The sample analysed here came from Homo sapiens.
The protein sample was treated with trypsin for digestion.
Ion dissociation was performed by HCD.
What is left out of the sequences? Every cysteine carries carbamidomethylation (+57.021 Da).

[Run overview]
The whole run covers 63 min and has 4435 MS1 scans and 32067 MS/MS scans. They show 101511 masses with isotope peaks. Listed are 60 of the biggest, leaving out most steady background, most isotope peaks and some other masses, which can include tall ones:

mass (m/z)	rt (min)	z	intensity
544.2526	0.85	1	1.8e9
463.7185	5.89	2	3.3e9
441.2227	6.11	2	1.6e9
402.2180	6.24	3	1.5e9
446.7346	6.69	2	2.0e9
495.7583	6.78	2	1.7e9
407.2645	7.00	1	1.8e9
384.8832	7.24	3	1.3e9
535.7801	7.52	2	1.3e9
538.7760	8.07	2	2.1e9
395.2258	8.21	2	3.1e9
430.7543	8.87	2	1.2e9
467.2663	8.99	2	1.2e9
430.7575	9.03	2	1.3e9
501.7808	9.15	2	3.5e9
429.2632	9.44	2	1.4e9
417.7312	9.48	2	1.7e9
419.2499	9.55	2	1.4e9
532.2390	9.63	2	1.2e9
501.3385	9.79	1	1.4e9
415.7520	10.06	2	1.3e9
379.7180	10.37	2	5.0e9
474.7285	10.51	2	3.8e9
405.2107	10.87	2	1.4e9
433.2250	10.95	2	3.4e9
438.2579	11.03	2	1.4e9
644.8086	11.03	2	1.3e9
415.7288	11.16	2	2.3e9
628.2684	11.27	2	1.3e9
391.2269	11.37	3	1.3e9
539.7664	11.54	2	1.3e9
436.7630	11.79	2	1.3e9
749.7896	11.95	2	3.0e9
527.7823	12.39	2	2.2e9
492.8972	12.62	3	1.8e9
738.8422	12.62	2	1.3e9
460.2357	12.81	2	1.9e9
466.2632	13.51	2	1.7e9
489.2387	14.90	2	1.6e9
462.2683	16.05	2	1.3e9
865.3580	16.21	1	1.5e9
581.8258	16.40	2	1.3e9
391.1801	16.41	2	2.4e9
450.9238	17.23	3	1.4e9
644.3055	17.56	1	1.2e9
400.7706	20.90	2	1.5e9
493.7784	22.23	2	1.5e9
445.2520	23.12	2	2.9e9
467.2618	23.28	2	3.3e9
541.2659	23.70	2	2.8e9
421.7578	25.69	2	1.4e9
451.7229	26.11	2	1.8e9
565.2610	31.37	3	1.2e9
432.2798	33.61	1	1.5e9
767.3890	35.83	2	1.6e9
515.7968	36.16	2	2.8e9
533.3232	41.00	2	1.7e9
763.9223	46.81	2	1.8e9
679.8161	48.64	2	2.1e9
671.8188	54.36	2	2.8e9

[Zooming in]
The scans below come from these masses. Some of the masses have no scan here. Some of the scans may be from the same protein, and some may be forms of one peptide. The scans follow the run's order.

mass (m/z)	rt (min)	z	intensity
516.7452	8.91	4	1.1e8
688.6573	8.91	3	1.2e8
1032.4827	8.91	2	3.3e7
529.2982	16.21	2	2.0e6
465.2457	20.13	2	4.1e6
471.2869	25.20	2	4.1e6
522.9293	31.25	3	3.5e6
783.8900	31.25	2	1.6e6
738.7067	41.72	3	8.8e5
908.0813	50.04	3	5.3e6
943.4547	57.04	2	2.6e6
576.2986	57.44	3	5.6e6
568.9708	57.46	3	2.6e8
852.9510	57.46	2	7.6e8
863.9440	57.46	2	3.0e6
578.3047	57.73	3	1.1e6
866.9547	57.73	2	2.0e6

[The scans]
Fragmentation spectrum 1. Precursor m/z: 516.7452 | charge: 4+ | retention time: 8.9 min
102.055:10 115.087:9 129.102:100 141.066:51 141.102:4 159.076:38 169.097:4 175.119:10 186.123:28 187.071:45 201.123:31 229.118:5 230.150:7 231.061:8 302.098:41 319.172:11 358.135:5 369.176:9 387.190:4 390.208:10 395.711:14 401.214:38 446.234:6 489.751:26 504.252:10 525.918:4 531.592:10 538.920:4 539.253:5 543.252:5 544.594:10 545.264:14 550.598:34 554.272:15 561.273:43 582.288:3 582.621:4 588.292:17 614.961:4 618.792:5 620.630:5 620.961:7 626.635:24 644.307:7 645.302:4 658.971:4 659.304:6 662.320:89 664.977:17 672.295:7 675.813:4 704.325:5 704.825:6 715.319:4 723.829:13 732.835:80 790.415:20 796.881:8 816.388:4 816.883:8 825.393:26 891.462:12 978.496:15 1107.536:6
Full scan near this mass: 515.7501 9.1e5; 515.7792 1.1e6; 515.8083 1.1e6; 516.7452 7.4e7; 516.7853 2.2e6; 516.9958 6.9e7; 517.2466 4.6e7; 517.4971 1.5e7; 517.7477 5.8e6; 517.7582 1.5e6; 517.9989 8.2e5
Putative peptide: ADDLGKGGNEESTKTGNAGSR
Confidence: 0.99
Annotated peaks: 102.06 imm(E), 159.08 a2, 175.12 y1, 186.12 GK internal, 187.07 b2, 201.12 DL-28 internal, 229.12 DL internal, 230.15 TK internal, 231.06 DD internal, 302.10 b3, 319.17 y3, 358.14 GGNE internal, 390.21 y4, 395.71 y8^2, 401.21 KTGN internal, 446.23 y9^2, 489.75 y10^2, 504.25 y5, 531.59 y16^3, 545.26 y11-18^2, 550.60 y17^3, 554.27 y11^2, 561.27 y6, 582.29 b6-18, 588.29 y18^3, 618.79 y12^2, 626.64 y19^3, 644.31 y7-18, 662.32 y7, 664.98 y20^3, 675.81 y13^2, 704.33 y14^2, 704.83 y14^2 13C, 723.83 y15-18^2, 732.84 y15^2, 790.42 y8, 796.88 y16^2, 816.39 y17-18^2, 816.88 y17-17^2, 825.39 y17^2, 891.46 y9, 978.50 y10, 1107.54 y11

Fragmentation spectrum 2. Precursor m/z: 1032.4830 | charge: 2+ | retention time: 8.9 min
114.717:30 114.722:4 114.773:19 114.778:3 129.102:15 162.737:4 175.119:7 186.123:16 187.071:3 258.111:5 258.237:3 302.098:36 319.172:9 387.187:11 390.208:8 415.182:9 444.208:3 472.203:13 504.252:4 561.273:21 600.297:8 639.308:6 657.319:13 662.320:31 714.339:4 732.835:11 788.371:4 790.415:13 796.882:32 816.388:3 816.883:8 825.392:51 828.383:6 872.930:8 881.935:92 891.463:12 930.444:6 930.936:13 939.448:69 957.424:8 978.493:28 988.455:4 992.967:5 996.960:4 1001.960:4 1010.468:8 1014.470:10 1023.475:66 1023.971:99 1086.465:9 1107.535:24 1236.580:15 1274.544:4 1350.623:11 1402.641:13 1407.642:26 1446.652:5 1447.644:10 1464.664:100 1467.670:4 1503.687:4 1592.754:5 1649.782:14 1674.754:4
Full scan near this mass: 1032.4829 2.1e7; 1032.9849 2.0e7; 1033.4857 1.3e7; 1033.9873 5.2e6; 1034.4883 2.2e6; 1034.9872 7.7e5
Same neutral mass as scan 1, in a different charge state and at about the same time. The peaks in common include that scan's y7, y8, y9, y10, y11, y15^2, y16^2 and y17^2.
Putative peptide: ADDLGKGGNEESTKTGNAGSR
Confidence: 0.99
Annotated peaks: 175.12 y1, 186.12 GK internal, 187.07 b2, 302.10 b3, 319.17 y3, 387.19 a4, 390.21 y4, 415.18 b4, 444.21 a5, 472.20 b5, 504.25 y5, 561.27 y6, 600.30 b6, 639.31 b7-18, 657.32 b7, 662.32 y7, 714.34 b8, 732.84 y15^2, 788.37 y16-17^2, 790.42 y8, 796.88 y16^2, 816.39 y17-18^2, 816.88 y17-17^2, 825.39 y17^2, 828.38 b9, 872.93 y18-18^2, 881.94 y18^2, 891.46 y9, 930.44 y19-18^2, 930.94 y19-17^2, 939.45 y19^2, 957.42 b10, 978.49 y10, 988.46 y20-17^2, 996.96 y20^2, 1023.48 precursor-18^2, 1023.97 precursor-17^2, 1086.47 b11, 1107.54 y11, 1236.58 y12, 1274.54 b13, 1350.62 y13, 1402.64 b14, 1407.64 y14, 1446.65 y15-18, 1447.64 y15-17, 1464.66 y15, 1503.69 b15, 1592.75 y16, 1649.78 y17, 1674.75 b17

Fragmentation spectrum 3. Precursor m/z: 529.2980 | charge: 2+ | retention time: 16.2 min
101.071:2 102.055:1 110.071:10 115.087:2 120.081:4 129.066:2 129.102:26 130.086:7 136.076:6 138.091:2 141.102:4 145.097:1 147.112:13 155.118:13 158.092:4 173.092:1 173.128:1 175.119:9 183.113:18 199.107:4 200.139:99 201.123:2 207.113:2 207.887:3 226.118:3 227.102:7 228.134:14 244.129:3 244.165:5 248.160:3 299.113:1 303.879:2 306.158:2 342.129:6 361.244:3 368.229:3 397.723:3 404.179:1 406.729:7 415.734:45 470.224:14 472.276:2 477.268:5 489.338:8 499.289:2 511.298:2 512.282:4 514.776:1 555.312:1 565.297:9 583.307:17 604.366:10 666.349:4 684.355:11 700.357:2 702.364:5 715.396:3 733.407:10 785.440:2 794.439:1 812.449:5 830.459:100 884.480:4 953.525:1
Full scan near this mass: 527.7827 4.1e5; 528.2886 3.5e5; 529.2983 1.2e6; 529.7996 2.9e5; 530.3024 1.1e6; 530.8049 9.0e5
Putative peptide: NLPEDKLTK
Confidence: 0.99
Annotated peaks: 102.06 imm(E), 129.10 y1-18, 130.09 y1-17, 147.11 y1, 199.11 PE-28 internal, 200.14 a2, 227.10 PE internal, 228.13 b2, 244.13 DK internal, 248.16 y2, 342.13 PED internal, 361.24 y3, 406.73 y7-18^2, 415.73 y7^2, 470.22 PEDK internal, 472.28 y8^2, 489.34 y4, 583.31 PEDKL internal, 604.37 y5, 684.36 PEDKLT internal, 715.40 y6-18, 733.41 y6, 812.45 y7-18, 830.46 y7

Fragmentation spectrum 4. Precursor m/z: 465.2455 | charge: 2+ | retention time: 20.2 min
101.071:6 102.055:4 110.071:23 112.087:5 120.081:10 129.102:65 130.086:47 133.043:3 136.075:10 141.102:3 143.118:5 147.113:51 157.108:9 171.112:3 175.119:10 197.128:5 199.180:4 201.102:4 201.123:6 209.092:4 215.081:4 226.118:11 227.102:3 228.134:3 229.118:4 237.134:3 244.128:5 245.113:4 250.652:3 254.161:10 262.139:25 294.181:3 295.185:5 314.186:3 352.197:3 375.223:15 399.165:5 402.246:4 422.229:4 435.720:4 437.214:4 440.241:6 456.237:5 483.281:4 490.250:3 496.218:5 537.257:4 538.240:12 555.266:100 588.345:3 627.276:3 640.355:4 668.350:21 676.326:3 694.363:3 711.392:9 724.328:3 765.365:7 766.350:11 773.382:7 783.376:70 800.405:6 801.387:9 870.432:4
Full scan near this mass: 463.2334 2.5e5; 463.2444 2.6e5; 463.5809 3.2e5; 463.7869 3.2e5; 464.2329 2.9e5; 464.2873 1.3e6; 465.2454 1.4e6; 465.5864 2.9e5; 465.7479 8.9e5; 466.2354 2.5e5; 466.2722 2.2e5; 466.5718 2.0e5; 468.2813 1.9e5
Putative peptide: RPWDLDK
Confidence: 0.99
Annotated peaks: 112.09 imm(R-17), 129.10 y1-18, 130.09 y1-17, 147.11 y1, 201.12 DL-28 internal, 229.12 DL internal, 237.13 b2-17, 244.13 y2-18, 245.11 y2-17, 254.16 b2, 262.14 y2, 375.22 y3, 399.17 PWD internal, 422.23 b3-18, 440.24 b3, 456.24 precursor-18^2, 490.25 y4, 537.26 b4-18, 538.24 b4-17, 555.27 b4, 627.28 PWDLD internal, 640.36 a5, 668.35 b5, 676.33 y5, 765.37 b6-18, 766.35 b6-17, 773.38 y6, 783.38 b6

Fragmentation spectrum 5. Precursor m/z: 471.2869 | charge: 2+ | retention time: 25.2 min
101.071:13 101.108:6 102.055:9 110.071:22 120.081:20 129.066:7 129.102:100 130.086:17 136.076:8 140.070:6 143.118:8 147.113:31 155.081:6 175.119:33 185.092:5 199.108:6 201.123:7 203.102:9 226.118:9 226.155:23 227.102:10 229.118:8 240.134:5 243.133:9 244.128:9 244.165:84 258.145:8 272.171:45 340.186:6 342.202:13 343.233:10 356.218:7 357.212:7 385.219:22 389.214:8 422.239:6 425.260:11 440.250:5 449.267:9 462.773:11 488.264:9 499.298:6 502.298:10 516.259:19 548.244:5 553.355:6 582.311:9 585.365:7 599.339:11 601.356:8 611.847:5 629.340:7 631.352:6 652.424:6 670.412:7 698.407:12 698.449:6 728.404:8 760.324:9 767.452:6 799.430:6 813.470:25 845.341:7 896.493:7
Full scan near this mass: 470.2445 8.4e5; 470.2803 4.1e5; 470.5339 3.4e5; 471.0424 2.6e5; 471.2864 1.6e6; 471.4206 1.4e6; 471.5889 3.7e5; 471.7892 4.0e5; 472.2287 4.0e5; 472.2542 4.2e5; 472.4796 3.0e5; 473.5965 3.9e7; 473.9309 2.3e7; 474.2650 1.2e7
Putative peptide: KDLLEVPK
Confidence: 0.99
Annotated peaks: 101.11 a1, 102.06 imm(E), 129.10 y1-18, 130.09 y1-17, 147.11 y1, 226.12 b2-18, 226.16 y2-18, 227.10 b2-17, 244.13 b2, 244.17 y2, 340.19 b3-17, 342.20 DLL internal, 343.23 y3, 356.22 LLE internal, 357.21 b3, 462.77 precursor-17^2, 582.31 b5-17, 585.37 y5, 599.34 b5, 670.41 a6, 698.41 b6, 698.45 y6, 813.47 y7

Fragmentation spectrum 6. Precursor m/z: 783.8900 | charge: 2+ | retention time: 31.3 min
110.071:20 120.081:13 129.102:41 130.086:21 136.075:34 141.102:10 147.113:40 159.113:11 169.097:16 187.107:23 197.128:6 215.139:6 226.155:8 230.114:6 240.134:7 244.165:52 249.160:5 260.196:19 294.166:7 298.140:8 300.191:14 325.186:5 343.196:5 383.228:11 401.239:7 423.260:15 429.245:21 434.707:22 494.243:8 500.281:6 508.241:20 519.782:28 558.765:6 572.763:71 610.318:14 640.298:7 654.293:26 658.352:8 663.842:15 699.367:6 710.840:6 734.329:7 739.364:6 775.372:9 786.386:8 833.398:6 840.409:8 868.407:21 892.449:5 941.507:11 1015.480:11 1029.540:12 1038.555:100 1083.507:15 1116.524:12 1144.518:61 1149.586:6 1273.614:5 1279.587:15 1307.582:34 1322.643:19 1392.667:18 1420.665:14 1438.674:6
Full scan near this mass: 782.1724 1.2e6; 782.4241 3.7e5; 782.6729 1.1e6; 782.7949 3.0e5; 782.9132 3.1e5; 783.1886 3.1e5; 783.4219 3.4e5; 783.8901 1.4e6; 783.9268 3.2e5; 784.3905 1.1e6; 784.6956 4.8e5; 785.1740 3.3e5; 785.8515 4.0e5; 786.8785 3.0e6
Putative peptide: HRVTMNEFEYLK
Confidence: 0.99
Annotated peaks: 110.07 imm(H), 120.08 imm(F), 129.10 y1-18, 130.09 y1-17, 136.08 imm(Y), 147.11 y1, 260.20 y2, 294.17 b2, 423.26 y3, 434.71 b7^2, 508.24 b8^2, 572.76 b9^2, 654.29 b10^2, 699.37 y5, 710.84 b11^2, 739.36 b6, 775.37 precursor-17^2, 840.41 a7, 868.41 b7, 1015.48 b8, 1116.52 a9, 1144.52 b9, 1273.61 y10, 1279.59 a10, 1307.58 b10, 1392.67 a11, 1420.67 b11

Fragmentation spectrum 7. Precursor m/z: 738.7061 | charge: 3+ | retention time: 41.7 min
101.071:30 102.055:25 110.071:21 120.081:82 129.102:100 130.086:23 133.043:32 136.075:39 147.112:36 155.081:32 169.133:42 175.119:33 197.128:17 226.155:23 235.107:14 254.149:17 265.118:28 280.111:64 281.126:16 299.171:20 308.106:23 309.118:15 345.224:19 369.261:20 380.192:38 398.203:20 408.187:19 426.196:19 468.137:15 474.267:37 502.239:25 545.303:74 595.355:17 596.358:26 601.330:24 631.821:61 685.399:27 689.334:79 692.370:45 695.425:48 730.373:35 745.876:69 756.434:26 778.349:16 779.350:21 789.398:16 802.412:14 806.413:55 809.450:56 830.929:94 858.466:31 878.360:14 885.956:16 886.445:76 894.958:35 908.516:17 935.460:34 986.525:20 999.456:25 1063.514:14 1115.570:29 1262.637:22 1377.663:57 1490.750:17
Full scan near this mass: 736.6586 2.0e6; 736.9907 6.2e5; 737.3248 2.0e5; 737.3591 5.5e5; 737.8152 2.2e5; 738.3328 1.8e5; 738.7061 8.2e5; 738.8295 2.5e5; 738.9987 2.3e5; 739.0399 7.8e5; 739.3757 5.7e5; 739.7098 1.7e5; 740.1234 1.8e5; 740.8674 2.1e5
Putative peptide: GDGPVQGIIN[Deamidated]FEQKESNGPVK
Confidence: 0.99
Annotated peaks: 101.07 imm(Q), 102.06 imm(E), 120.08 imm(F), 129.10 y1-18, 130.09 y1-17, 147.11 y1, 155.08 GP internal, 169.13 PV-28 internal, 197.13 PV internal, 254.15 GPV internal, 299.17 QGI internal, 309.12 b4-18, 398.20 a5, 408.19 b5-18, 426.20 b5, 601.33 y6, 631.82 y11^2, 689.33 y12^2, 730.37 y7, 745.88 y13^2, 802.41 y14^2, 830.93 y15^2, 858.47 y8, 885.96 y16-18^2, 886.45 y16-17^2, 894.96 y16^2, 986.53 y9, 1115.57 y10, 1262.64 y11, 1377.66 y12, 1490.75 y13

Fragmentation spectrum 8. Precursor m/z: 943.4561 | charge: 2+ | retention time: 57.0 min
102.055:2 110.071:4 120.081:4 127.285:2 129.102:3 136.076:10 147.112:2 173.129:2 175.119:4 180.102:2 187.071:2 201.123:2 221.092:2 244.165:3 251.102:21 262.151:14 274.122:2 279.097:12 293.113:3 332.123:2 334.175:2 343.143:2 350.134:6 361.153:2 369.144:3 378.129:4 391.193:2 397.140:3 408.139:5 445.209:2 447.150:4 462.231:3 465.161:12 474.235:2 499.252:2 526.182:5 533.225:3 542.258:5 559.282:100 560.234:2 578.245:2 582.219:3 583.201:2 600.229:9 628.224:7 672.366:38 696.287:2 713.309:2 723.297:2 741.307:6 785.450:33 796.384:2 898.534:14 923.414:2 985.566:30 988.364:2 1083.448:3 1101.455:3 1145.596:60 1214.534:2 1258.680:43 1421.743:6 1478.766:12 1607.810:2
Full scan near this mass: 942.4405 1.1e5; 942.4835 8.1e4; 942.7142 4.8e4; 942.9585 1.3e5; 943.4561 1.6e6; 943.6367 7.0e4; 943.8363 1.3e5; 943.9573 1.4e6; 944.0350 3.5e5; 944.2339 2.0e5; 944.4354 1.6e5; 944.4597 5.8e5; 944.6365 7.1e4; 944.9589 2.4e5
Putative peptide: DYEGYLCSLLLPAESR
Confidence: 0.99
Annotated peaks: 102.06 imm(E), 136.08 imm(Y), 173.13 SL-28 internal, 175.12 y1, 187.07 EG internal, 201.12 SL internal, 221.09 GY internal, 251.10 a2, 262.15 y2, 274.12 LC internal, 279.10 b2, 293.11 YE internal, 332.12 YEG-18 internal, 334.18 GYL internal, 343.14 LCS-18 internal, 350.13 YEG internal, 361.15 LCS internal, 391.19 y3, 408.14 b3, 447.15 b4-18, 462.23 y4, 465.16 b4, 474.24 LCSL internal, 542.26 y5-17, 559.28 y5, 600.23 a5, 628.22 b5, 672.37 y6, 713.31 a6, 723.30 b6-18, 741.31 b6, 785.45 y7, 898.53 y8, 985.57 y9, 988.36 b8, 1083.45 b9-18, 1101.46 b9, 1145.60 y10, 1214.53 b10, 1258.68 y11, 1421.74 y12, 1478.77 y13, 1607.81 y14

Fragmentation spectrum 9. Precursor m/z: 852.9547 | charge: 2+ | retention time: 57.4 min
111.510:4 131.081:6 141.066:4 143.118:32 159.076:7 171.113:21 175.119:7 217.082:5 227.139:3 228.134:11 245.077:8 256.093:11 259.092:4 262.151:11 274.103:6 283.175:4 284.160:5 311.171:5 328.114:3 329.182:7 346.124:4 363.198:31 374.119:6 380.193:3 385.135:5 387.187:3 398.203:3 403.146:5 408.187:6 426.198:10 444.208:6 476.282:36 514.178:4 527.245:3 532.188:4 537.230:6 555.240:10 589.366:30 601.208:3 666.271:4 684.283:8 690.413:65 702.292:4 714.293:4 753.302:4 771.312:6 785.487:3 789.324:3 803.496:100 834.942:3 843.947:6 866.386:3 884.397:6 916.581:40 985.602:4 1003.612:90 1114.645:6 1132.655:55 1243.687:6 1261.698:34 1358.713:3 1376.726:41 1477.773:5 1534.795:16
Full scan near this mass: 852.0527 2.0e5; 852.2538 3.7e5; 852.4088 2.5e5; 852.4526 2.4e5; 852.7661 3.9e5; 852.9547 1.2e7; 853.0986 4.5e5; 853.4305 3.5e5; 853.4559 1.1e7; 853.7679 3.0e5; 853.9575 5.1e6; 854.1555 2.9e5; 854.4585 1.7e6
Putative peptide: GLGTDEESILTLLTSR
Confidence: 0.99
Annotated peaks: 131.08 GT-28 internal, 141.07 GT-18 internal, 143.12 a2, 159.08 GT internal, 171.11 b2, 175.12 y1, 217.08 TD internal, 228.13 b3, 245.08 DE internal, 256.09 GTD-18 internal, 259.09 EE internal, 262.15 y2, 274.10 GTD internal, 311.17 b4-18, 328.11 TDE-18 internal, 329.18 b4, 346.12 TDE internal, 363.20 y3, 374.12 DEE internal, 387.19 LGTD internal, 403.15 GTDE internal, 426.20 b5-18, 444.21 b5, 476.28 y4, 555.24 b6-18, 589.37 y5, 684.28 b7-18, 690.41 y6, 702.29 b7, 771.31 b8-18, 785.49 y7-18, 789.32 b8, 803.50 y7, 843.95 precursor-18^2, 884.40 b9-18, 916.58 y8, 985.60 y9-18, 1003.61 y9, 1114.65 y10-18, 1132.66 y10, 1243.69 y11-18, 1261.70 y11, 1358.71 y12-18, 1376.73 y12, 1477.77 y13, 1534.80 y14

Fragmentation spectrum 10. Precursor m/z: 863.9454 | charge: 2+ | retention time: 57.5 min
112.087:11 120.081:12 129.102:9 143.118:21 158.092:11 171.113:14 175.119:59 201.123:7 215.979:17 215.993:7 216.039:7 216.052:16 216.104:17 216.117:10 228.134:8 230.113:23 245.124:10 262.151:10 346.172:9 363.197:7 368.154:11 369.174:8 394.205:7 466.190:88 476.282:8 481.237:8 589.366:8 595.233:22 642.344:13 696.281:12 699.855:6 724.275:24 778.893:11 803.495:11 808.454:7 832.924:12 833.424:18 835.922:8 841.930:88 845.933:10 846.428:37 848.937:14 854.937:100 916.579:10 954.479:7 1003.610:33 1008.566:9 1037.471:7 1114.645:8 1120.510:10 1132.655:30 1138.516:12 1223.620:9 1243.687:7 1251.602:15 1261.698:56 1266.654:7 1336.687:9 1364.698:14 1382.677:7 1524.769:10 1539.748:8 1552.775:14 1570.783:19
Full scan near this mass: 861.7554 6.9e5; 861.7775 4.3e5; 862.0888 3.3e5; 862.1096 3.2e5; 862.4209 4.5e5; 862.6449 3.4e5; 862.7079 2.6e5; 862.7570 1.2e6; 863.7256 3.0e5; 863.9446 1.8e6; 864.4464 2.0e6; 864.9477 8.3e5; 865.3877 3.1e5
Relative to scan 9, the neutral mass is about 21.98 Da heavier. Recurring here: that scan's y3, y4, y5, y7, y8, y9, y10 and y11. Shifted by that mass: that scan's b5 to 466.19, b7 to 724.28.
Putative peptide: GLGTDEESILTLLTSR with a sodium ion in place of a proton (+21.982 Da) (unlocalised)
Confidence: 0.90
Annotated peaks: 112.09 imm(R-17), 143.12 a2, 158.09 y1-17, 171.11 b2, 175.12 y1, 201.12 SI internal, 228.13 b3, 245.12 y2-17, 262.15 y2, 346.17 y3-17, 363.20 y3, 466.19 b5, 476.28 y4, 589.37 y5, 595.23 b6, 696.28 a7, 699.86 y12^2, 724.28 b7, 778.89 y14^2, 803.50 y7, 854.94 precursor-18^2, 916.58 y8, 1003.61 y9, 1037.47 b10, 1114.65 y10-18, 1120.51 b11-18, 1132.66 y10, 1138.52 b11, 1243.69 y11-18, 1251.60 b12, 1261.70 y11, 1336.69 a13, 1364.70 b13, 1524.77 a15, 1539.75 y14-17, 1552.78 b15

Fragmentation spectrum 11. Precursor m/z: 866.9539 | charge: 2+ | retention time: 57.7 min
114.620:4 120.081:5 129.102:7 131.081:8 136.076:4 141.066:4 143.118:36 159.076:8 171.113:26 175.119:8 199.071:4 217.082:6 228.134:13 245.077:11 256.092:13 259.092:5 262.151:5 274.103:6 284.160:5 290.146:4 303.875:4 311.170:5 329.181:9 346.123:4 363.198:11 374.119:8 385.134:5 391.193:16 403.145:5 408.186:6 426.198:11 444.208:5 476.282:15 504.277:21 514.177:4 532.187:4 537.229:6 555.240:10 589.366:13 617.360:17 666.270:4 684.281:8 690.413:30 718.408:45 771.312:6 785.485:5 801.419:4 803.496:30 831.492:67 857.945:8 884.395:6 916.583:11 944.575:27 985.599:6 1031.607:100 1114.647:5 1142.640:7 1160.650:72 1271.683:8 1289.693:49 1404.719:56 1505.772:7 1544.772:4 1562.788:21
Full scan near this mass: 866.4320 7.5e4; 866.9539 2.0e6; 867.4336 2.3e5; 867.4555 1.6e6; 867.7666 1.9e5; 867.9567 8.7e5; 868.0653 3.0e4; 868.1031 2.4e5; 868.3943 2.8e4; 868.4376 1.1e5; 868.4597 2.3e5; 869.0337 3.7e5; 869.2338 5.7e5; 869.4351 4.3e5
Compared with scan 9, the neutral mass is about 28.00 Da heavier. The peaks in common include scan 9's b2, b3, b4, b5, y1 and y2. Moved by the same mass: scan 9's y3 to 391.19, y4 to 504.28, y5 to 617.36, y6 to 718.41, y7 to 831.49.
Putative peptide: GLGTDEESILTLLT[Formyl]SR
Confidence: 0.50
Other candidates: GLGTDEESILTLLTS[Formyl]R (prob. 0.25); GLGTDEESILT[Formyl]LLTSR (prob. 0.15)
Annotated peaks (top candidate): 131.08 GT-28 internal, 141.07 GT-18 internal, 143.12 a2, 159.08 GT internal, 171.11 b2, 175.12 y1, 199.07 TD-18 internal, 217.08 TD internal, 228.13 b3, 245.08 DE internal, 256.09 GTD-18 internal, 259.09 EE internal, 262.15 y2, 274.10 GTD internal, 311.17 b4-18, 329.18 b4, 346.12 TDE internal, 374.12 DEE internal, 391.19 y3, 403.15 GTDE internal, 426.20 b5-18, 444.21 b5, 504.28 y4, 555.24 b6-18, 617.36 y5, 684.28 b7-18, 718.41 y6, 771.31 b8-18, 831.49 y7, 857.95 precursor-18^2, 884.40 b9-18, 944.58 y8, 1031.61 y9, 1142.64 y10-18, 1160.65 y10, 1271.68 y11-18, 1289.69 y11, 1404.72 y12, 1505.77 y13, 1544.77 y14-18, 1562.79 y14

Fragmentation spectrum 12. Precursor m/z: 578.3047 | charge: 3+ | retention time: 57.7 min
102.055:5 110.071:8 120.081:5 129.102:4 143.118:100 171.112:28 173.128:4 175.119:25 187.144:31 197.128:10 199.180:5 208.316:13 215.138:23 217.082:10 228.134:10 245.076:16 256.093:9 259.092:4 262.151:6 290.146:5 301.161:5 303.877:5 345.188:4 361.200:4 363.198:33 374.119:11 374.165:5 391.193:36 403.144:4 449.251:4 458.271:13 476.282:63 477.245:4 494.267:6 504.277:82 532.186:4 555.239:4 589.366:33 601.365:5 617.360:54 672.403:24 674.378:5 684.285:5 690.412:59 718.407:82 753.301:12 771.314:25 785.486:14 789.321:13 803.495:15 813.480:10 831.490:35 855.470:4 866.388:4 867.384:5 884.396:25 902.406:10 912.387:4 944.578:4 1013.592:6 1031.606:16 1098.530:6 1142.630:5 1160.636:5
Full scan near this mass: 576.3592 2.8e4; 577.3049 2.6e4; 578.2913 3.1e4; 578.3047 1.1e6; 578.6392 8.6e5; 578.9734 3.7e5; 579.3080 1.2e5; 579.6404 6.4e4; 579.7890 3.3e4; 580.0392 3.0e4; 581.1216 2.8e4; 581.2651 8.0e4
Relative to scan 9, the neutral mass is about 28.00 Da heavier. Recurring here: that scan's b2, b3, b8 and y1. Shifted by that mass: scan 9's y2 to 290.15, y3 to 391.19, y4 to 504.28, y5 to 617.36, y6 to 718.41.
Putative peptide: GLGTDEESILTLLTS[Formyl]R
Confidence: 0.55
Other candidates: GLGTDEESILTLLT[Formyl]SR (prob. 0.30)
Annotated peaks (top candidate): 102.06 imm(E), 143.12 a2, 171.11 b2, 175.12 y1, 187.14 LT-28 internal, 197.13 LT-18 internal, 215.14 LT internal, 217.08 TD internal, 228.13 b3, 245.08 DE internal, 259.09 EE internal, 290.15 y2, 374.12 DEE internal, 374.17 y3-17, 391.19 y3, 403.14 GTDE internal, 504.28 y4, 555.24 b6-18, 617.36 y5, 684.29 b7-18, 718.41 y6, 771.31 b8-18, 789.32 b8, 813.48 y7-18, 831.49 y7, 884.40 b9-18, 902.41 b9, 944.58 y8, 1013.59 y9-18, 1031.61 y9, 1098.53 b11-18, 1142.63 y10-18

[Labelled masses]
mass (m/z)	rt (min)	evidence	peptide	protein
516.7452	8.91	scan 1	ADDLGKGGNEESTKTGNAGSR	SOD1
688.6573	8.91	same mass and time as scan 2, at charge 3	ADDLGKGGNEESTKTGNAGSR	SOD1
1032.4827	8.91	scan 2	ADDLGKGGNEESTKTGNAGSR	SOD1
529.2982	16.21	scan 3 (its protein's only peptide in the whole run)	NLPEDKLTK	PRKG2 (rests on one peptide)
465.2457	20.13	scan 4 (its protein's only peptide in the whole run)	RPWDLDK	CCDC9B (rests on one peptide)
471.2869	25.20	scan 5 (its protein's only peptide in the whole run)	KDLLEVPK	LMOD1 (rests on one peptide)
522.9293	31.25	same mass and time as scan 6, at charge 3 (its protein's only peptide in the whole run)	HRVTMNEFEYLK	AKT1 (rests on one peptide)
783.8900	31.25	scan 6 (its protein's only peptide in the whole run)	HRVTMNEFEYLK	AKT1 (rests on one peptide)
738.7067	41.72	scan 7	GDGPVQGIIN[Deamidated]FEQKESNGPVK	SOD1
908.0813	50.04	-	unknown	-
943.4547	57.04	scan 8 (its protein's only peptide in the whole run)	DYEGYLCSLLLPAESR	NDUFAF6 (rests on one peptide)
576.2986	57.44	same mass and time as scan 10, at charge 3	GLGTDEESILTLLTSR with a sodium ion in place of a proton (+21.982 Da) (unlocalised)	ANXA5
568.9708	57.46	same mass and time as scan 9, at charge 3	GLGTDEESILTLLTSR	ANXA5
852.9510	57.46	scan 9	GLGTDEESILTLLTSR	ANXA5
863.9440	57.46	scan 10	GLGTDEESILTLLTSR and a sodium ion in place of a proton (+21.982 Da), position not fixed by the fragments	ANXA5
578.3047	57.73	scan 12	GLGTDEESILTLLTS[Formyl]R (site uncertain)	ANXA5
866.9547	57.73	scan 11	GLGTDEESILTLLT[Formyl]SR (site uncertain)	ANXA5

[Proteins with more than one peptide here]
- Scans 1, 2 and 7: 2 peptides of Superoxide dismutase [Cu-Zn] (SOD1, P00441). These scans cover residues 11-31 and 124-144 of its 154 residues.